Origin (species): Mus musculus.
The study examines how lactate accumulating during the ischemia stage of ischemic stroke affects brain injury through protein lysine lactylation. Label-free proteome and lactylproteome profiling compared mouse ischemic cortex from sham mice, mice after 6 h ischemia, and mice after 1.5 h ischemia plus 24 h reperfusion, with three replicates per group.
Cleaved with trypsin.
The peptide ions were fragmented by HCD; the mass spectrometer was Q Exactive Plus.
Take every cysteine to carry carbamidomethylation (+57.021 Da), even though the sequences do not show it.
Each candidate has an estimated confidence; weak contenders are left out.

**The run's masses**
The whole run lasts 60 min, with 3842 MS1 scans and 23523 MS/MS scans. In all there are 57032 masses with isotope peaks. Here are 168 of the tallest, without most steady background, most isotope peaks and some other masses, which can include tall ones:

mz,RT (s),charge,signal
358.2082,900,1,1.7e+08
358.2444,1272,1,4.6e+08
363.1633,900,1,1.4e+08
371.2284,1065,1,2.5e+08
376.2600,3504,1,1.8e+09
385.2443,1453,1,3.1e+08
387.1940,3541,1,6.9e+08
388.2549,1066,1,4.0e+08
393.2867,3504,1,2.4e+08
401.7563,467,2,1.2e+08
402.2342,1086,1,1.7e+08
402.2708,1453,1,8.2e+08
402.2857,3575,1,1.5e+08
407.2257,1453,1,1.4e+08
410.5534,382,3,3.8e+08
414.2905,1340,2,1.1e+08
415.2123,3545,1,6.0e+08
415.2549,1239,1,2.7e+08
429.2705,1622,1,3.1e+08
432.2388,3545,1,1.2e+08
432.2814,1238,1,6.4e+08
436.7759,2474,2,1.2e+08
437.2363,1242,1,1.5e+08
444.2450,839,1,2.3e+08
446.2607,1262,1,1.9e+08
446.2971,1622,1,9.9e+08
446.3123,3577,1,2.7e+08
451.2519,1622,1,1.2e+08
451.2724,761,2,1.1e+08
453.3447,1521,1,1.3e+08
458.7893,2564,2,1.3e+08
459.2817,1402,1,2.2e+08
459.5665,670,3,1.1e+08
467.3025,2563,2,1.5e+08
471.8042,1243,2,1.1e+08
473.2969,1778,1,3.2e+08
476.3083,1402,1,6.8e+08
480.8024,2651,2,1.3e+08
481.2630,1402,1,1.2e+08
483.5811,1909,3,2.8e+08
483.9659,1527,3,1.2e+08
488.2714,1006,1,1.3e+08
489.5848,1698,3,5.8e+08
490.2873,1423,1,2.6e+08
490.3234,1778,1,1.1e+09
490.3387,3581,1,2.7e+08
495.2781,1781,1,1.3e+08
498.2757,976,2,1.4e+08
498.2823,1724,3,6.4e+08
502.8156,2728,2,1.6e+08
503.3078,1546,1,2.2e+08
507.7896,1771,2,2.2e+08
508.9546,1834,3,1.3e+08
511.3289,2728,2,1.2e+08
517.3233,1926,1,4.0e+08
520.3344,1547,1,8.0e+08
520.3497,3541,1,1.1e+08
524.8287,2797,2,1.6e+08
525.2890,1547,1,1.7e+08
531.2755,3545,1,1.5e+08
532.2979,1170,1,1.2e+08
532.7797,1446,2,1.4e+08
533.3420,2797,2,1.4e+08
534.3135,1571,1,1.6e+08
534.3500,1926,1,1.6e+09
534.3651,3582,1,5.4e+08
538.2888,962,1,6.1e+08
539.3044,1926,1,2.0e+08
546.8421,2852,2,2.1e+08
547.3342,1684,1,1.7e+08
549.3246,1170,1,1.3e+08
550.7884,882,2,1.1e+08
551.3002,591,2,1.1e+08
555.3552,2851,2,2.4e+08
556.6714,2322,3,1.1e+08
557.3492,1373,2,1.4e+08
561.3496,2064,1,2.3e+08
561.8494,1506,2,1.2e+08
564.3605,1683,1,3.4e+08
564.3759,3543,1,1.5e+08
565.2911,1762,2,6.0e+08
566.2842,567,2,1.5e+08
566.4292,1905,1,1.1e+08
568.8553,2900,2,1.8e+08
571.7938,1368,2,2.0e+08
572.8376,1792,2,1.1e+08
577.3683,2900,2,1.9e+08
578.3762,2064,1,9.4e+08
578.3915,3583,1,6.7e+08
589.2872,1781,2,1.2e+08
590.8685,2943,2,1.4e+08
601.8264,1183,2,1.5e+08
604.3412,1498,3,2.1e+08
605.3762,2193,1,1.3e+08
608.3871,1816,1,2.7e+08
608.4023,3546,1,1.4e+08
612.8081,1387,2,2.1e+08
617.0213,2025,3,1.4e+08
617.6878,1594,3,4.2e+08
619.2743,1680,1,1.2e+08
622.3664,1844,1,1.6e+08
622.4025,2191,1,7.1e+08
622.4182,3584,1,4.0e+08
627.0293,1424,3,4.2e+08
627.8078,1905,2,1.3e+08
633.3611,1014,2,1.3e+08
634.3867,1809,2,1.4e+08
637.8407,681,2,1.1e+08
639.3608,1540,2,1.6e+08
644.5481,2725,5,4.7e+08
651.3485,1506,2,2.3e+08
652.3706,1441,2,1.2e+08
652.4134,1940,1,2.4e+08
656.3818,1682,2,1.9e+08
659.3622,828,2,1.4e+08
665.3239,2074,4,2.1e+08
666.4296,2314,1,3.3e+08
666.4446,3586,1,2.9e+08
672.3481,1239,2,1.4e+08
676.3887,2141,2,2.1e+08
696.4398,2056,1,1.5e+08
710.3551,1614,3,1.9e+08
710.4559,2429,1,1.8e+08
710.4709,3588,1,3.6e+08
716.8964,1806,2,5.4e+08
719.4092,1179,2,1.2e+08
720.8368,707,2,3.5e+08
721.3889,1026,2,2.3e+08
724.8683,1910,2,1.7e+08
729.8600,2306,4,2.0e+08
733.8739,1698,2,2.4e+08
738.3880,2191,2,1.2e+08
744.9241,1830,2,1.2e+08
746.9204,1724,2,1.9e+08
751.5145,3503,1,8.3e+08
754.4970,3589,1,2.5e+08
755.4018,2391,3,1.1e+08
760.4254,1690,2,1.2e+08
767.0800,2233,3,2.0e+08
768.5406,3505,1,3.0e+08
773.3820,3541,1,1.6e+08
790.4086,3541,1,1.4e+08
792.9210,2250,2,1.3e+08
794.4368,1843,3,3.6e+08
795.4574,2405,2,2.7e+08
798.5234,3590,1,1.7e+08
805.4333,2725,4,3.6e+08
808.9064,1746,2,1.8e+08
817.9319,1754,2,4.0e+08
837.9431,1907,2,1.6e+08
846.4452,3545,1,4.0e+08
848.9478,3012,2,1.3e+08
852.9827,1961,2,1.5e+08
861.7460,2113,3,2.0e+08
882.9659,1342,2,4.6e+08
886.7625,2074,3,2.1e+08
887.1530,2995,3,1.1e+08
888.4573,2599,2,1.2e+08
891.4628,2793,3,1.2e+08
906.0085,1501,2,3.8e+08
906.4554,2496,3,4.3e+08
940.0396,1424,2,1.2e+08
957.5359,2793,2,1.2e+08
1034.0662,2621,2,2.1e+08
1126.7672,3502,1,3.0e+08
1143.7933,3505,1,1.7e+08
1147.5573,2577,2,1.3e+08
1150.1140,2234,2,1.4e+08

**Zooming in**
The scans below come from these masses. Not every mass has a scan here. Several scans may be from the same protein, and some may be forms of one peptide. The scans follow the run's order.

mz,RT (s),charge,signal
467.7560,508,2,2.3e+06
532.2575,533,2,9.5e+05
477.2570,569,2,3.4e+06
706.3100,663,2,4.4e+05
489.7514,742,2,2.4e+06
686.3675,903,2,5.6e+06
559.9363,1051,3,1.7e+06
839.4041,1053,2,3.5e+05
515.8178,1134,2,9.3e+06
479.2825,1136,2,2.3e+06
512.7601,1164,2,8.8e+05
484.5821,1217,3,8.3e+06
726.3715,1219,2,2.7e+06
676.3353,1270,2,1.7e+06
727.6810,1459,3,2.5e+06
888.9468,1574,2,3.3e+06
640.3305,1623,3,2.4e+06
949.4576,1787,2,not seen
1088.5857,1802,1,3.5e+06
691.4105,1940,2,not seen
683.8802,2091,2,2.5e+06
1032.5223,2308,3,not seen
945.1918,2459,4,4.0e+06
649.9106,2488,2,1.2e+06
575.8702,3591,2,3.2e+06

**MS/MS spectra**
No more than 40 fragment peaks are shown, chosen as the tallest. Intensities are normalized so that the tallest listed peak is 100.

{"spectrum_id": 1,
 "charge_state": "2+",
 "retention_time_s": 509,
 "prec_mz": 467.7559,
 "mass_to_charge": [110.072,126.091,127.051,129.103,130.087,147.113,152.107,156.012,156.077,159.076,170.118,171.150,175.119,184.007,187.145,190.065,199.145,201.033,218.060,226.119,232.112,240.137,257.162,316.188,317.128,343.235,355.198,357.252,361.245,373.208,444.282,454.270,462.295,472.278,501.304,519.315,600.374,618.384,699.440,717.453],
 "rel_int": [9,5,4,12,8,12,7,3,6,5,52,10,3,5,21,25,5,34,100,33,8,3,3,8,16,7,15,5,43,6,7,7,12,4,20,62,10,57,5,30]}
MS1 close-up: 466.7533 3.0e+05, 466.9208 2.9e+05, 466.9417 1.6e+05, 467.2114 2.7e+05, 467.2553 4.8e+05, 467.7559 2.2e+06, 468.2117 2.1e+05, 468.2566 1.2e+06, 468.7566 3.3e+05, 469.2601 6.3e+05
Rank 1: GCVVGTK(hib)K (0.90)
From: Large ribosomal subunit protein uL3 (Rpl3, P27659)
Peak identities:
y1 147.11
y2 361.25
y3 462.30
y4 519.32
y5 618.38
y6 717.45
b2 218.06
b3 317.13
y1-H2O 129.10
y1-NH3 130.09
y2-H2O 343.24
y3-H2O 444.28
y4-H2O 501.30
y5-H2O 600.37
y6-H2O 699.44
a2 190.07
int GT 159.08
int VV-CO 171.15
int VV 199.15
int TK(hib) 316.19
int GTK(hib)-H2O 355.20
int GTK(hib) 373.21
int VGTK(hib) 472.28

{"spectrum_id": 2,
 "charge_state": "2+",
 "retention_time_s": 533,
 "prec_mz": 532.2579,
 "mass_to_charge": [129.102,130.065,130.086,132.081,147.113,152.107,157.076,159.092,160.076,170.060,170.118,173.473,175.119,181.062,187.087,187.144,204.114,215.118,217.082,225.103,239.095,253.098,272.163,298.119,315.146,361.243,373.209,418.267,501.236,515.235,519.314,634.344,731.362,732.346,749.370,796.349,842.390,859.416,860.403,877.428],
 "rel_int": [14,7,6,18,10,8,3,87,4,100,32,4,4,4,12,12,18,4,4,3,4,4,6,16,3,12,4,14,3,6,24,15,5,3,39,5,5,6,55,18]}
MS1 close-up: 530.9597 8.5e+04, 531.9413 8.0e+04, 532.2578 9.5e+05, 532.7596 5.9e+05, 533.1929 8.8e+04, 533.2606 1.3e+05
Rank 1: WQDDTGK(hib)K (0.90)
From: Large ribosomal subunit protein uL3 (Rpl3, P27659)
Peak identities:
y1 147.11
y2 361.24
y3 418.27
y4 519.31
y5 634.34
y6 749.37
y7 877.43
b2 315.15
y1-H2O 129.10
y1-NH3 130.09
y6-H2O 731.36
y6-NH3 732.35
y7-H2O 859.42
y7-NH3 860.40
b2-NH3 298.12
int DT 217.08
int GK(hib) 272.16
int TGK(hib) 373.21
imm(W) 159.09

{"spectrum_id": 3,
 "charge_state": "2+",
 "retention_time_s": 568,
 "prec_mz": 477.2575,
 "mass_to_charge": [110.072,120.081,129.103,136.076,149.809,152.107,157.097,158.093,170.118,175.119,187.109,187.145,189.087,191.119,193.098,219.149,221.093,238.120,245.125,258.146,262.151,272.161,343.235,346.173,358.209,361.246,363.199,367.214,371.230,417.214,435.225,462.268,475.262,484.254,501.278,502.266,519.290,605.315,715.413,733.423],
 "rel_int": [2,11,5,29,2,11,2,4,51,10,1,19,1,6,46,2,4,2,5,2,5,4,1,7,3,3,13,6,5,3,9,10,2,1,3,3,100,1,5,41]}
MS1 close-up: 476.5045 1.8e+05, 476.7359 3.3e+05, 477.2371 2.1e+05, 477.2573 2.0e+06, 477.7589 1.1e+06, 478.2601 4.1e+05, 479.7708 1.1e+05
Rank 1: GYK(hib)GVTSR (0.90)
From: Large ribosomal subunit protein uL3 (Rpl3, P27659)
Peak identities:
y1 175.12
y2 262.15
y3 363.20
y4 462.27
y5 519.29
y6 733.42
y6^2 367.21
b2 221.09
b3 435.23
y1-NH3 158.09
y2-NH3 245.13
y3-NH3 346.17
y5-H2O 501.28
y5-NH3 502.27
y6-H2O 715.41
y6-H2O^2 358.21
b3-H2O 417.21
a2 193.10
int GV-CO 129.10
int GV 157.10
int TS 189.09
int GVT 258.15
int K(hib)G 272.16
int K(hib)GV 371.23
imm(Y) 136.08

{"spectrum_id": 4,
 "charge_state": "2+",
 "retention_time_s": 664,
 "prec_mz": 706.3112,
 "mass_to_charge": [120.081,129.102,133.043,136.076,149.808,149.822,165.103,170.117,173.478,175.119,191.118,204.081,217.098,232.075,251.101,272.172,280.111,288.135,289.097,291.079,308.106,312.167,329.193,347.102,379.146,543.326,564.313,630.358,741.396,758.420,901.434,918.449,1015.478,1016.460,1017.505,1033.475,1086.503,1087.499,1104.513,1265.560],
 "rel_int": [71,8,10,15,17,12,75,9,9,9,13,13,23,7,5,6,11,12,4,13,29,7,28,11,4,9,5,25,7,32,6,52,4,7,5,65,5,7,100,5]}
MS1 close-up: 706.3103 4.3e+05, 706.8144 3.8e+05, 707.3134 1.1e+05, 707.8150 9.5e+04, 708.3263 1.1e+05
Rank 1: FCADCQSK(hib)GPR (0.90)
From: Stromal membrane-associated protein 2 (Smap2, Q7TN29)
Peak identities:
y1 175.12
y2 272.17
y3 329.19
y4 543.33
y5 630.36
y6 758.42
y7 918.45
y8 1033.48
y9 1104.51
b2 308.11
b3 379.15
y3-NH3 312.17
y6-NH3 741.40
y8-NH3 1016.46
y9-H2O 1086.50
a2 280.11
int CA-CO 204.08
int CA 232.08
int CQ 289.10
int CAD 347.10
imm(F) 120.08
imm(C(cam)) 133.04
y9-H2O 13C 1087.50

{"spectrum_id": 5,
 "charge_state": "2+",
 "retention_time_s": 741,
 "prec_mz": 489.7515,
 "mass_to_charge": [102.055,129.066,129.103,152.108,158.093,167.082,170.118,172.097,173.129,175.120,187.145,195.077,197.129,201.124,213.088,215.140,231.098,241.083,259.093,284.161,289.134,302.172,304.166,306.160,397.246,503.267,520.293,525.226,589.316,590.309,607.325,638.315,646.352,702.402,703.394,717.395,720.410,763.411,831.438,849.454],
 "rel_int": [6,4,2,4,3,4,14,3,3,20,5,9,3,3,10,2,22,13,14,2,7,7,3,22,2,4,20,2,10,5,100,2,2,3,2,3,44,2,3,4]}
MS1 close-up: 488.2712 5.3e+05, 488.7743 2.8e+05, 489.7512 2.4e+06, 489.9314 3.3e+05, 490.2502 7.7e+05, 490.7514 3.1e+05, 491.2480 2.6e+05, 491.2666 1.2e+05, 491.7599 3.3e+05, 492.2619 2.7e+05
Rank 1: EEISK(hib)MR (0.90)
From: Stress-70 protein, mitochondrial (Hspa9, P38647)
Peak identities:
y1 175.12
y2 306.16
y3 520.29
y4 607.33
y4^2 304.17
y5 720.41
y6 849.45
b2 259.09
y1-NH3 158.09
y2-NH3 289.13
y3-NH3 503.27
y4-H2O 589.32
y5-H2O 702.40
y6-H2O 831.44
b2-H2O 241.08
a1 102.06
a2 231.10
int IS-CO 173.13
int IS 201.12
int SK(hib)-H2O 284.16
int SK(hib) 302.17

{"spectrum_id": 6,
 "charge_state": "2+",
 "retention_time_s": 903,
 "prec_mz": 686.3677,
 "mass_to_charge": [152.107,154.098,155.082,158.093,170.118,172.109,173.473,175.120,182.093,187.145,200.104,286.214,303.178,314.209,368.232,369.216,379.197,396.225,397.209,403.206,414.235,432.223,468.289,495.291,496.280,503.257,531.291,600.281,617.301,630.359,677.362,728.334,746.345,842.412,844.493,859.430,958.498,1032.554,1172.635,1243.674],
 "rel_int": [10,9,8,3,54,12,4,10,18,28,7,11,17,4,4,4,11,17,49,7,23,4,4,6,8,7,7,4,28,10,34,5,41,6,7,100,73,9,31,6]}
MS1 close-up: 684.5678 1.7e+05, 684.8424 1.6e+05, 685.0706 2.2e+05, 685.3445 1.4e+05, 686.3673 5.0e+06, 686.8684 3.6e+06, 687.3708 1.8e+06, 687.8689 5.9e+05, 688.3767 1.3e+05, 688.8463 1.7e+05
Rank 1: QAK(hib)VLENAEGAR (0.90)
From: Stress-70 protein, mitochondrial (Hspa9, P38647)
Peak identities:
y1 175.12
y3 303.18
y4 432.22
y5 503.26
y6 617.30
y7 746.35
y8 859.43
y9 958.50
y10 1172.64
y11 1243.67
b2 200.10
b3 414.24
y1-NH3 158.09
y6-NH3 600.28
y7-H2O 728.33
y8-NH3 842.41
b2-H2O 182.09
b3-H2O 396.23
b3-NH3 397.21
b4-H2O 495.29
b4-NH3 496.28
b6-H2O^2 369.22
a2 172.11
parent-H2O^2 677.36
int K(hib)V-CO 286.21
int K(hib)V 314.21

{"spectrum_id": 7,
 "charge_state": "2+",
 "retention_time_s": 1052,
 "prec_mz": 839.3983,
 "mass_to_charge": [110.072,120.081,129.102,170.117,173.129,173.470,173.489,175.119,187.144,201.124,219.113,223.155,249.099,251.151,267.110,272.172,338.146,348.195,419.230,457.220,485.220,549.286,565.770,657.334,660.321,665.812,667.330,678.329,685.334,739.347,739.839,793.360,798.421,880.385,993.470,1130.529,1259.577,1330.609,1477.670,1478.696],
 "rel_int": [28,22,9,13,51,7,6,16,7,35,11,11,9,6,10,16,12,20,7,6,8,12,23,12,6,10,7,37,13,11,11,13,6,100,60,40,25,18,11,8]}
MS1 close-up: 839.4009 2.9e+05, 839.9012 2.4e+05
Rank 1: TVFAEHISDECK(hib)R (0.90)
From: Large ribosomal subunit protein uL3 (Rpl3, P27659)
Peak identities:
y1 175.12
y3 549.29
y4 678.33
y5 793.36
y6 880.39
y7 993.47
y8 1130.53
y8^2 565.77
y9 1259.58
y10 1330.61
y10^2 665.81
y11 1477.67
y11^2 739.35
b2 201.12
b3 348.20
b4 419.23
b6 685.33
b7 798.42
y4-H2O 660.32
b6-H2O 667.33
a2 173.13
int FA 219.11
int HI-CO 223.16
int EH-H2O 249.10
int HI 251.15
int EH 267.11
int AEH 338.15
int FAEH 485.22
imm(H) 110.07
imm(F) 120.08

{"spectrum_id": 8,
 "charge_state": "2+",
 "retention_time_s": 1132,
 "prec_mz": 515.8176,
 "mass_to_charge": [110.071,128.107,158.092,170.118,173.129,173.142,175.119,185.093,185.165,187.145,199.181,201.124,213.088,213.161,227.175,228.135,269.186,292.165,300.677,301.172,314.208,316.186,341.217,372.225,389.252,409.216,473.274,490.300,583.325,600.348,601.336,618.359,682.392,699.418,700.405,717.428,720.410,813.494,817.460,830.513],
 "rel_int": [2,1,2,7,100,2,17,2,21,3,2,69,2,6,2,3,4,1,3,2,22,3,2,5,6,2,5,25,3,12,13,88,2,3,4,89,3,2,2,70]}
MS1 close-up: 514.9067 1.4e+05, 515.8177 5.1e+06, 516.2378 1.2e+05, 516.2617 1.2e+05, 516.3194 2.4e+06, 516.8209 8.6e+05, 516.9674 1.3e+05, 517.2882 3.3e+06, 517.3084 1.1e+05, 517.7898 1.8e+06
Rank 1: SLLVQTK(hib)R (0.90)
From: Large ribosomal subunit protein uL3 (Rpl3, P27659)
Peak identities:
y1 175.12
y2 389.25
y3 490.30
y4 618.36
y5 717.43
y6 830.51
b2 201.12
b3 314.21
y1-NH3 158.09
y2-NH3 372.23
y3-NH3 473.27
y4-H2O 600.35
y4-NH3 601.34
y4-H2O^2 300.68
y4-NH3^2 301.17
y5-H2O 699.42
y5-NH3 700.41
a2 173.13
int LV-CO 185.17
int LL-CO 199.18
int LV 213.16
int LL 227.18
int VQ 228.14
int TK(hib) 316.19
int LVQ 341.22

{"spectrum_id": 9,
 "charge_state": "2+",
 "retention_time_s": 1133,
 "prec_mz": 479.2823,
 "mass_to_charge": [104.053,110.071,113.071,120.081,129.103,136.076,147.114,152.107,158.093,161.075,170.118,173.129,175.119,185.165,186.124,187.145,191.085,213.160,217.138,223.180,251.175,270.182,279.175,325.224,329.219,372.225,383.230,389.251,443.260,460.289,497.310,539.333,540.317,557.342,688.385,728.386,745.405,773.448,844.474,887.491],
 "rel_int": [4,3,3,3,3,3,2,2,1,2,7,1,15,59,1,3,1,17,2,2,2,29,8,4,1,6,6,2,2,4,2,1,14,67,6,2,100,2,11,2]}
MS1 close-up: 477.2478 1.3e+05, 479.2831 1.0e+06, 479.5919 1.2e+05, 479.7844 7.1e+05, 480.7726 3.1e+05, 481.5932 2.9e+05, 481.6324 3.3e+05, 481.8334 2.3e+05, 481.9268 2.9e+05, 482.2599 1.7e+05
Rank 1: LVGMPAK(hib)R (0.90)
From: Stress-70 protein, mitochondrial (Hspa9, P38647)
Peak identities:
y1 175.12
y2 389.25
y3 460.29
y4 557.34
y4^2 279.18
y5 688.39
y6 745.41
y7 844.47
b2 213.16
b3 270.18
y1-NH3 158.09
y2-NH3 372.23
y3-NH3 443.26
y4-H2O 539.33
y4-NH3 540.32
a2 185.17
int PAK(hib) 383.23
imm(M) 104.05

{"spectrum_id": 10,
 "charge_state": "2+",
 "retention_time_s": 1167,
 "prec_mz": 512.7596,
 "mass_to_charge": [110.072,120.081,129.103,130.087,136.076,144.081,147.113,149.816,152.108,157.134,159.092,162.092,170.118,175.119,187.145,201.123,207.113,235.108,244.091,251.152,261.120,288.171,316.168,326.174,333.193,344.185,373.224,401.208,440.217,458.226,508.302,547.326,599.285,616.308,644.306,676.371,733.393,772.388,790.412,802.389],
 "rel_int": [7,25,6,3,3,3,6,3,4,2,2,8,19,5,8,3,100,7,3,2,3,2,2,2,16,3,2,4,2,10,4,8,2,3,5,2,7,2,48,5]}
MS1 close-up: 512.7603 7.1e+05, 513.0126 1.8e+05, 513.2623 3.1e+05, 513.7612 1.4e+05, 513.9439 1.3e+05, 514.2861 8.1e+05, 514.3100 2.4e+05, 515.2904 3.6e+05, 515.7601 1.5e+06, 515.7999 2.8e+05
Rank 1: SFGGEK(hib)WK (0.90)
From: Transmembrane 9 superfamily member 2 (Tm9sf2, P58021)
Peak identities:
y1 147.11
y2 333.19
y3 547.33
y4 676.37
y5 733.39
y6 790.41
b2 235.11
y1-H2O 129.10
y1-NH3 130.09
y2-NH3 316.17
a2 207.11
int GGE 244.09
int EK(hib)-H2O 326.17
int EK(hib) 344.19
int GGEK(hib) 458.23
imm(F) 120.08
imm(W) 159.09

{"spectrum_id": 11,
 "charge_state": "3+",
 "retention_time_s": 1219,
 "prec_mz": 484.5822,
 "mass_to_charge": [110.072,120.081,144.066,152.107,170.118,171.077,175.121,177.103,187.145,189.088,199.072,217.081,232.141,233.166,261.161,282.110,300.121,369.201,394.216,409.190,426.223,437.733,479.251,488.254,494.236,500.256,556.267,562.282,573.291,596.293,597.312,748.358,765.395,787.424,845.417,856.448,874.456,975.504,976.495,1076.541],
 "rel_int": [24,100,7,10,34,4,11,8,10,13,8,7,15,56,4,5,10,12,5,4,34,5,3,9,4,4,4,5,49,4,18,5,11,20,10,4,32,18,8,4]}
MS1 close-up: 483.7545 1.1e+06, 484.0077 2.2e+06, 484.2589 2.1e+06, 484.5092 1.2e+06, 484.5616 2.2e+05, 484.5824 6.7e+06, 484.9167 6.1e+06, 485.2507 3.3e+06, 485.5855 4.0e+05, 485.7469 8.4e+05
Rank 1: FIDTTSK(hib)FGHGR (0.90)
From: Large ribosomal subunit protein uL3 (Rpl3, P27659)
Peak identities:
y1 175.12
y2 232.14
y3 369.20
y4 426.22
y5 573.29
y6 787.42
y6^2 394.22
y7 874.46
y7^2 437.73
y8 975.50
y8^2 488.25
y10^2 596.29
b2 261.16
y5-NH3 556.27
y7-H2O 856.45
y8-H2O^2 479.25
a2 233.17
int TS-H2O 171.08
int TS 189.09
int DT-H2O 199.07
int DT 217.08
imm(H) 110.07
imm(F) 120.08

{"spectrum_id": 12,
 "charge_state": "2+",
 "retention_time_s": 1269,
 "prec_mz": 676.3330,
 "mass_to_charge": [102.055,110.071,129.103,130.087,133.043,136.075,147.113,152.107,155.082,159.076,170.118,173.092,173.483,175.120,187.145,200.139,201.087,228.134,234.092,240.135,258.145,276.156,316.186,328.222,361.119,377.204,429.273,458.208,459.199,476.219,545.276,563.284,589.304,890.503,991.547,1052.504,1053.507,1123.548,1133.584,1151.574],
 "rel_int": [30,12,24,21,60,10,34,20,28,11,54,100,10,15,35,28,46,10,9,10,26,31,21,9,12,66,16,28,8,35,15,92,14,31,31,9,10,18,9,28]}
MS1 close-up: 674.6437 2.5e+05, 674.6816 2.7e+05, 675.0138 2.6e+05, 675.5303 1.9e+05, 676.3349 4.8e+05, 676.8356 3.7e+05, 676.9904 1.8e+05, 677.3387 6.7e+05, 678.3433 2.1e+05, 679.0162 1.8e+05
Rank 1: AECTK(hib)IWTEK (0.90)
From: Endophilin-B1 (Sh3glb1, Q9JK48)
Peak identities:
y1 147.11
y2 276.16
y3 377.20
y4 563.28
y6 890.50
y7 991.55
y8 1151.57
b2 201.09
b3 361.12
y1-H2O 129.10
y1-NH3 130.09
y2-H2O 258.15
y4-H2O 545.28
a2 173.09
int TK(hib) 316.19
int K(hib)I 328.22
int TK(hib)I 429.27
int CTK(hib)-H2O 458.21
int CTK(hib) 476.22
int CTK(hib)I 589.30
imm(E) 102.06
imm(C(cam)) 133.04

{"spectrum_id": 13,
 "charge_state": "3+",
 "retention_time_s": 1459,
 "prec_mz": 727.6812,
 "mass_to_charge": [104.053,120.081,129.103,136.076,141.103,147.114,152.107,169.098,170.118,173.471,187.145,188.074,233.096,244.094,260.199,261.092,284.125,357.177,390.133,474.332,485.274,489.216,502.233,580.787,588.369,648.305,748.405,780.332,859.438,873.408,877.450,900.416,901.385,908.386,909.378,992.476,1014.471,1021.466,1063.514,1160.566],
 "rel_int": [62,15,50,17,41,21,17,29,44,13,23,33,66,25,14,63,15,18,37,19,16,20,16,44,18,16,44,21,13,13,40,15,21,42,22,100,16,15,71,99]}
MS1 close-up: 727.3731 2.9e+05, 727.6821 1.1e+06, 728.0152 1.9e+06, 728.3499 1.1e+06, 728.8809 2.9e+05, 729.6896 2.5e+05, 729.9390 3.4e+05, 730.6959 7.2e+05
Rank 1: MEEFKDQLPADECNK(hib)LK (0.90)
From: Stress-70 protein, mitochondrial (Hspa9, P38647)
Peak identities:
y1 147.11
y2 260.20
y3 474.33
y4 588.37
y5 748.41
y6 877.45
y7 992.48
y8 1063.51
y9 1160.57
y9^2 580.79
b2 261.09
b3 390.13
b6 780.33
b7 908.39
b8 1021.47
y1-H2O 129.10
y6-H2O 859.44
b8-H2O^2 502.23
a2 233.10
int PA-CO 141.10
int PA 169.10
int DQ 244.09
int PAD 284.13
int DQL 357.18
int KDQL 485.27
int CNK(hib) 489.22
imm(M) 104.05
imm(F) 120.08

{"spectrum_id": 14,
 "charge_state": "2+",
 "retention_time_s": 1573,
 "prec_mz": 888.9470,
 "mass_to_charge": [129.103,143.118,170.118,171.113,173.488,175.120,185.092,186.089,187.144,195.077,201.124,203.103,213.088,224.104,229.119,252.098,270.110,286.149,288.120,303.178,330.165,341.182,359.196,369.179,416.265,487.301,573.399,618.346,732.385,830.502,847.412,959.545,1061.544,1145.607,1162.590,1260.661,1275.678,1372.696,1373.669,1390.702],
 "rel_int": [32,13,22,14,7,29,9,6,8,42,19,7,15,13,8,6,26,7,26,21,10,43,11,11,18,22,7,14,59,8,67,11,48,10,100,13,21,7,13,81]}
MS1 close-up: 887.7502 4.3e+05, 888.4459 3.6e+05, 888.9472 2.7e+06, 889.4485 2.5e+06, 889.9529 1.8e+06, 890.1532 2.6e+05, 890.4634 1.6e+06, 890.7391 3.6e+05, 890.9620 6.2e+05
Rank 1: ETGVDLTK(hib)DNMALQR (0.90)
From: Stress-70 protein, mitochondrial (Hspa9, P38647)
Peak identities:
y1 175.12
y2 303.18
y3 416.27
y4 487.30
y5 618.35
y6 732.39
y7 847.41
y8 1061.54
y9 1162.59
y10 1275.68
y11 1390.70
b3 288.12
y2-NH3 286.15
y11-H2O 1372.70
y11-NH3 1373.67
b2-H2O 213.09
b3-H2O 270.11
b4-H2O 369.18
a2 203.10
int DL-CO 201.12
int DL 229.12
int K(hib)D 330.17

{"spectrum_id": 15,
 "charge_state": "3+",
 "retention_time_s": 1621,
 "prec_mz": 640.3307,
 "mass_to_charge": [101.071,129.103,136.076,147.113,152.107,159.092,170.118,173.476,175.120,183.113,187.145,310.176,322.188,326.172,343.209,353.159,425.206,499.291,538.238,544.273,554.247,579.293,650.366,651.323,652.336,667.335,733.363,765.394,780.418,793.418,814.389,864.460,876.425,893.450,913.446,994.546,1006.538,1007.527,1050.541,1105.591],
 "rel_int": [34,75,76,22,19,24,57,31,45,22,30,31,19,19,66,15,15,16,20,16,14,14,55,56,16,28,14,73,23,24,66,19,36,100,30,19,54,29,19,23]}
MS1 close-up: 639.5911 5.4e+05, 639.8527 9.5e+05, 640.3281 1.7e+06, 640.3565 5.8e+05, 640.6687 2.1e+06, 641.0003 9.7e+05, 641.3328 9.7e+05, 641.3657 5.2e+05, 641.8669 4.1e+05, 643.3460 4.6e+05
Rank 1: TNHQGIYVLQDNK(hib)FR (0.90)
From: Trafficking protein particle complex subunit 6B (Trappc6b, Q9D289)
Peak identities:
y1 175.12
y2 322.19
y4 650.37
y5 765.39
y6 893.45
y7 1006.54
y8 1105.59
b3 353.16
b5 538.24
b6 651.32
b7 814.39
b8 913.45
y6-NH3 876.43
imm(Q) 101.07
imm(Y) 136.08

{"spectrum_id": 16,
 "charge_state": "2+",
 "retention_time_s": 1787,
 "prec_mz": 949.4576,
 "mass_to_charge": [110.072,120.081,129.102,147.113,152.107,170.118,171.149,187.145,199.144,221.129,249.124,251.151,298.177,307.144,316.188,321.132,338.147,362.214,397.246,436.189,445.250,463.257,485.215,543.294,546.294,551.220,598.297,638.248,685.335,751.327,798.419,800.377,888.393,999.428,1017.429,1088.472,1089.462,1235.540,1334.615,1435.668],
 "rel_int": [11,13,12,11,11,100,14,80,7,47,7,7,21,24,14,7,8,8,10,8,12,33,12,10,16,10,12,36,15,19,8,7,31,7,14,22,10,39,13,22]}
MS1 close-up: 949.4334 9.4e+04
Rank 1: TFK(hib)TVFAEHISDECK (0.90)
From: Large ribosomal subunit protein uL3 (Rpl3, P27659)
Peak identities:
y1 147.11
y2 307.14
y3 436.19
y4 551.22
y5 638.25
y6 751.33
y7 888.39
y8 1017.43
y9 1088.47
y10 1235.54
y11 1334.62
y12 1435.67
b2 249.12
b3 463.26
y1-H2O 129.10
y8-H2O 999.43
b3-H2O 445.25
b4-H2O 546.29
a2 221.13
int HI 251.15
int K(hib)T-H2O 298.18
int K(hib)T 316.19
int AEH 338.15
int FAEH 485.22
imm(H) 110.07
imm(F) 120.08

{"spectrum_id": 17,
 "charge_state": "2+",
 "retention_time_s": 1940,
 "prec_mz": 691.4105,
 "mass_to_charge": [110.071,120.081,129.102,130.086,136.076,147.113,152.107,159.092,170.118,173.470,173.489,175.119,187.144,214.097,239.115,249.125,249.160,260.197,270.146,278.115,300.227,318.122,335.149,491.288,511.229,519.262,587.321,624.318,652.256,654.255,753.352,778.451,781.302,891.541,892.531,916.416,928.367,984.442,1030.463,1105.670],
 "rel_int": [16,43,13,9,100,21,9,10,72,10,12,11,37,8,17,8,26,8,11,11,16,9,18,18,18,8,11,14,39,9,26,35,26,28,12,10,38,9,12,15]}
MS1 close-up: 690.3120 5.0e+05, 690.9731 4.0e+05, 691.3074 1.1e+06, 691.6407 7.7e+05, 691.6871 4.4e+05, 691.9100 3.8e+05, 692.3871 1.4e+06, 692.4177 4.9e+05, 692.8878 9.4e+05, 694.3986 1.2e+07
Rank 1: IYK(hib)IGQGYLIK (0.90)
From: Large ribosomal subunit protein uL3 (Rpl3, P27659)
Peak identities:
y1 147.11
y2 260.20
y7 778.45
y8 891.54
y9 1105.67
b3 491.29
y1-H2O 129.10
y1-NH3 130.09
a2 249.16
imm(Y) 136.08

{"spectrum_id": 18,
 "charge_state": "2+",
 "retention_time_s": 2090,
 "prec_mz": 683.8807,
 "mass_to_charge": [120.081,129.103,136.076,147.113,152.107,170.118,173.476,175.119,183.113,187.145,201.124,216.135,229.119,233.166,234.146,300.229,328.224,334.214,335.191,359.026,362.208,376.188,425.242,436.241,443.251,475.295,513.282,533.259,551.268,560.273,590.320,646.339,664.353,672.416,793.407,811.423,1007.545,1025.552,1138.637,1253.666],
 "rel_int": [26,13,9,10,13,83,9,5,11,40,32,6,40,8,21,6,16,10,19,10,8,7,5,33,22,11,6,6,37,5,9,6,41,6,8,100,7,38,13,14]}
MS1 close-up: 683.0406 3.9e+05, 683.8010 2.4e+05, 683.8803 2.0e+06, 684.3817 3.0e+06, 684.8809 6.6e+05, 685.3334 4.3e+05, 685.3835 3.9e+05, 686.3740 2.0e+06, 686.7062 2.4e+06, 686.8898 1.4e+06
Rank 1: IDLK(hib)FIDTTSK (0.90)
From: Large ribosomal subunit protein uL3 (Rpl3, P27659)
Peak identities:
y1 147.11
y2 234.15
y3 335.19
y4 436.24
y5 551.27
y6 664.35
y7 811.42
y8 1025.55
y8^2 513.28
y9 1138.64
y10 1253.67
b2 229.12
y1-H2O 129.10
y2-H2O 216.14
y5-H2O 533.26
y6-H2O 646.34
y7-H2O 793.41
y8-H2O 1007.55
a2 201.12
int LK(hib)-CO 300.23
int LK(hib) 328.22
int K(hib)F-CO 334.21
int K(hib)F 362.21
int FID 376.19
int DLK(hib) 443.25
int LK(hib)F 475.30
int DLK(hib)F 590.32
imm(F) 120.08

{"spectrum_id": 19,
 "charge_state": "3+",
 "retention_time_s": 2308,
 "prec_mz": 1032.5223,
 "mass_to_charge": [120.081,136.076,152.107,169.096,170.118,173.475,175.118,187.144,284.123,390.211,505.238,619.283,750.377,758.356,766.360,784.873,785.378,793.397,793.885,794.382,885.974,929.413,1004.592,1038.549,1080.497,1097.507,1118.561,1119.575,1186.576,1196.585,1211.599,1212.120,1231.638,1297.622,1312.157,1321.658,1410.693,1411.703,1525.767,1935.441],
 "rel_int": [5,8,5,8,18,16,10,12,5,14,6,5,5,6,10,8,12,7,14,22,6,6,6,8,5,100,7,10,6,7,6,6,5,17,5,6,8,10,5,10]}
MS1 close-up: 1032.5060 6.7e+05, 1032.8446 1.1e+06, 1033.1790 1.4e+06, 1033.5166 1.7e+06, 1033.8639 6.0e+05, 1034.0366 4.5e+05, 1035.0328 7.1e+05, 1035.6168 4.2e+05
Rank 1: ETAENYLGHTAK(hib)NAVITVPAYFNDSQR (0.35)
From: Stress-70 protein, mitochondrial (Hspa9, P38647), if the peptide is right
Peak identities:
y1 175.12
y3 390.21
y4 505.24
y5 619.28
y6 766.36
y7 929.41
y9 1097.51
y10 1196.59
y11 1297.62
y12 1410.69
b13^2 758.36
b14^2 793.89
b3-H2O 284.12
b14-H2O^2 784.87
b14-NH3^2 785.38
int PA 169.10
imm(F) 120.08
imm(Y) 136.08
b14^2 13C 794.38
y12 13C 1411.70

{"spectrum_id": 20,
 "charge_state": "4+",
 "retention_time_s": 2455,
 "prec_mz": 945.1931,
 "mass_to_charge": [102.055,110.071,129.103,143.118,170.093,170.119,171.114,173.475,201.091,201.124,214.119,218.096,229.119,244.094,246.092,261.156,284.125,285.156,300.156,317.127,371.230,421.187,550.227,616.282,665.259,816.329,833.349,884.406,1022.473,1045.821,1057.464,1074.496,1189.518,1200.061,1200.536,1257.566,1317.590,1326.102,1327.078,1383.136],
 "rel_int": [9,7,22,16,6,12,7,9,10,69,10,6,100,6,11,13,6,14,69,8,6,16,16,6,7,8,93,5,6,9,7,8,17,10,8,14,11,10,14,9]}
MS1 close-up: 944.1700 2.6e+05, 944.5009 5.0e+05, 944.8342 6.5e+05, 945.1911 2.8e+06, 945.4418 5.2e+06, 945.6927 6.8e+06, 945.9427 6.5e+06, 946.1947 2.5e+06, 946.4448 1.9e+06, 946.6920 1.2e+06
Rank 1: VEAVNMAEGIIHDTETKMEEFK(hib)DQLPADECNK (0.25); alternatively VEAVNMAEGIIHDTETK(hib)MEEFKDQLPADECNK (0.10)
The fragments leave the site open.
From: Stress-70 protein, mitochondrial (Hspa9, P38647), if the peptide is right
Peak identities (first sequence):
y2 261.16
y3 421.19
y4 550.23
y5 665.26
y7 833.35
y9 1074.50
y10 1189.52
y19^2 1200.06
y20^2 1257.57
y21^2 1326.10
y21^3 884.41
b2 229.12
b3 300.16
y1-H2O 129.10
y7-NH3 816.33
y9-NH3 1057.46
y21-NH3^2 1317.59
a2 201.12
int AV-CO 143.12
int AV 171.11
int VN 214.12
int NM-CO 218.10
int DQ 244.09
int NM 246.09
int PAD 284.13
int AVN 285.16
int NMA 317.13
imm(E) 102.06
imm(H) 110.07

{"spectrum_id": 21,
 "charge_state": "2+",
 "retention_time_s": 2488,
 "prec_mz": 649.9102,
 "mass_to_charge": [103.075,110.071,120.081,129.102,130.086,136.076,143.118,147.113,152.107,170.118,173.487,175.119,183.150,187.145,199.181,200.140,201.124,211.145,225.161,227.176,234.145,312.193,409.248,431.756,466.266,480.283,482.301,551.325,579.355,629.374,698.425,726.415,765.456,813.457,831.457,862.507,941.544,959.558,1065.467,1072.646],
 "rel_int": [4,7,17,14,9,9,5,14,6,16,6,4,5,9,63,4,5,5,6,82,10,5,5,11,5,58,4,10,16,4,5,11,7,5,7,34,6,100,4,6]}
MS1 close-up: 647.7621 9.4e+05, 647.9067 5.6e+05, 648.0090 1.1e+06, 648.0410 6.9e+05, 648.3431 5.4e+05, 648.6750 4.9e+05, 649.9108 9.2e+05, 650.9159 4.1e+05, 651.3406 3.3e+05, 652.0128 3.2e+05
Rank 1: ILIPPK(hib)GLFSK (0.90)
From: Splicing factor 3A subunit 1 (Sf3a1, Q8K4Z5)
Peak identities:
y1 147.11
y2 234.15
y5 551.33
y6 765.46
y7 862.51
y7^2 431.76
y8 959.56
y8^2 480.28
y9 1072.65
b2 227.18
y1-H2O 129.10
y1-NH3 130.09
y8-H2O 941.54
a2 199.18
int IP-CO 183.15
int IP 211.15
int PK(hib) 312.19
int PPK(hib) 409.25
int PPK(hib)G 466.27
int PK(hib)GL 482.30
int PPK(hib)GL 579.36
imm(F) 120.08

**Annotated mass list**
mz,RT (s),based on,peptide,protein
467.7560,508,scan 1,GCVVGTK(hib)K,Rpl3
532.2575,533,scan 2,WQDDTGK(hib)K,Rpl3
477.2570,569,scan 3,GYK(hib)GVTSR,Rpl3
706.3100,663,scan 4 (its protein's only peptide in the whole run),FCADCQSK(hib)GPR,Smap2 (rests on one peptide)
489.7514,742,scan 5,EEISK(hib)MR,Hspa9
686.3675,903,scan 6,QAK(hib)VLENAEGAR,Hspa9
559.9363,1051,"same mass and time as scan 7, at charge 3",TVFAEHISDECK(hib)R,Rpl3
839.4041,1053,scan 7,TVFAEHISDECK(hib)R,Rpl3
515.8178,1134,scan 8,SLLVQTK(hib)R,Rpl3
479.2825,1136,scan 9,LVGMPAK(hib)R,Hspa9
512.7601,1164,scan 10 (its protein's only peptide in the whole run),SFGGEK(hib)WK,Tm9sf2 (rests on one peptide)
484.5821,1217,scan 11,FIDTTSK(hib)FGHGR,Rpl3
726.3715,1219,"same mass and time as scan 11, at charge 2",FIDTTSK(hib)FGHGR,Rpl3
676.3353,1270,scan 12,AECTK(hib)IWTEK,Sh3glb1
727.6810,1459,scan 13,MEEFKDQLPADECNK(hib)LK,Hspa9
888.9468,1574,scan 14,ETGVDLTK(hib)DNMALQR,Hspa9
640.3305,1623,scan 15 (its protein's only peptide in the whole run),TNHQGIYVLQDNK(hib)FR,Trappc6b (rests on one peptide)
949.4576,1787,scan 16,TFK(hib)TVFAEHISDECK,Rpl3
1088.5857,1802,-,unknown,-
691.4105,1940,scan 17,IYK(hib)IGQGYLIK,Rpl3
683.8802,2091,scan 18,IDLK(hib)FIDTTSK,Rpl3
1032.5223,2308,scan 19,ETAENYLGHTAK(hib)NAVITVPAYFNDSQR (only a guess),"Hspa9, if the peptide is right"
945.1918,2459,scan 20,VEAVNMAEGIIHDTETKMEEFK(hib)DQLPADECNK (only a guess),"Hspa9, if the peptide is right"
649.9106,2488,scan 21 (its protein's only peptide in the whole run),ILIPPK(hib)GLFSK,Sf3a1 (rests on one peptide)
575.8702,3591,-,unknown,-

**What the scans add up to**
- Scans 1, 2, 3, 7, 8, 11, 16, 17 and 18: 9 peptides of Large ribosomal subunit protein uL3 (Rpl3, P27659). These scans cover residues 101-116, 137-144, 227-234, 284-294, 335-342, 350-357 and 363-378 of its 403 residues.
- Scans 5, 6, 9, 13 and 14: 5 peptides of Stress-70 protein, mitochondrial (Hspa9, P38647). These scans cover residues 74-85, 100-107, 293-307 and 596-619 of its 679 residues. Scans 19 and 20 may belong here too.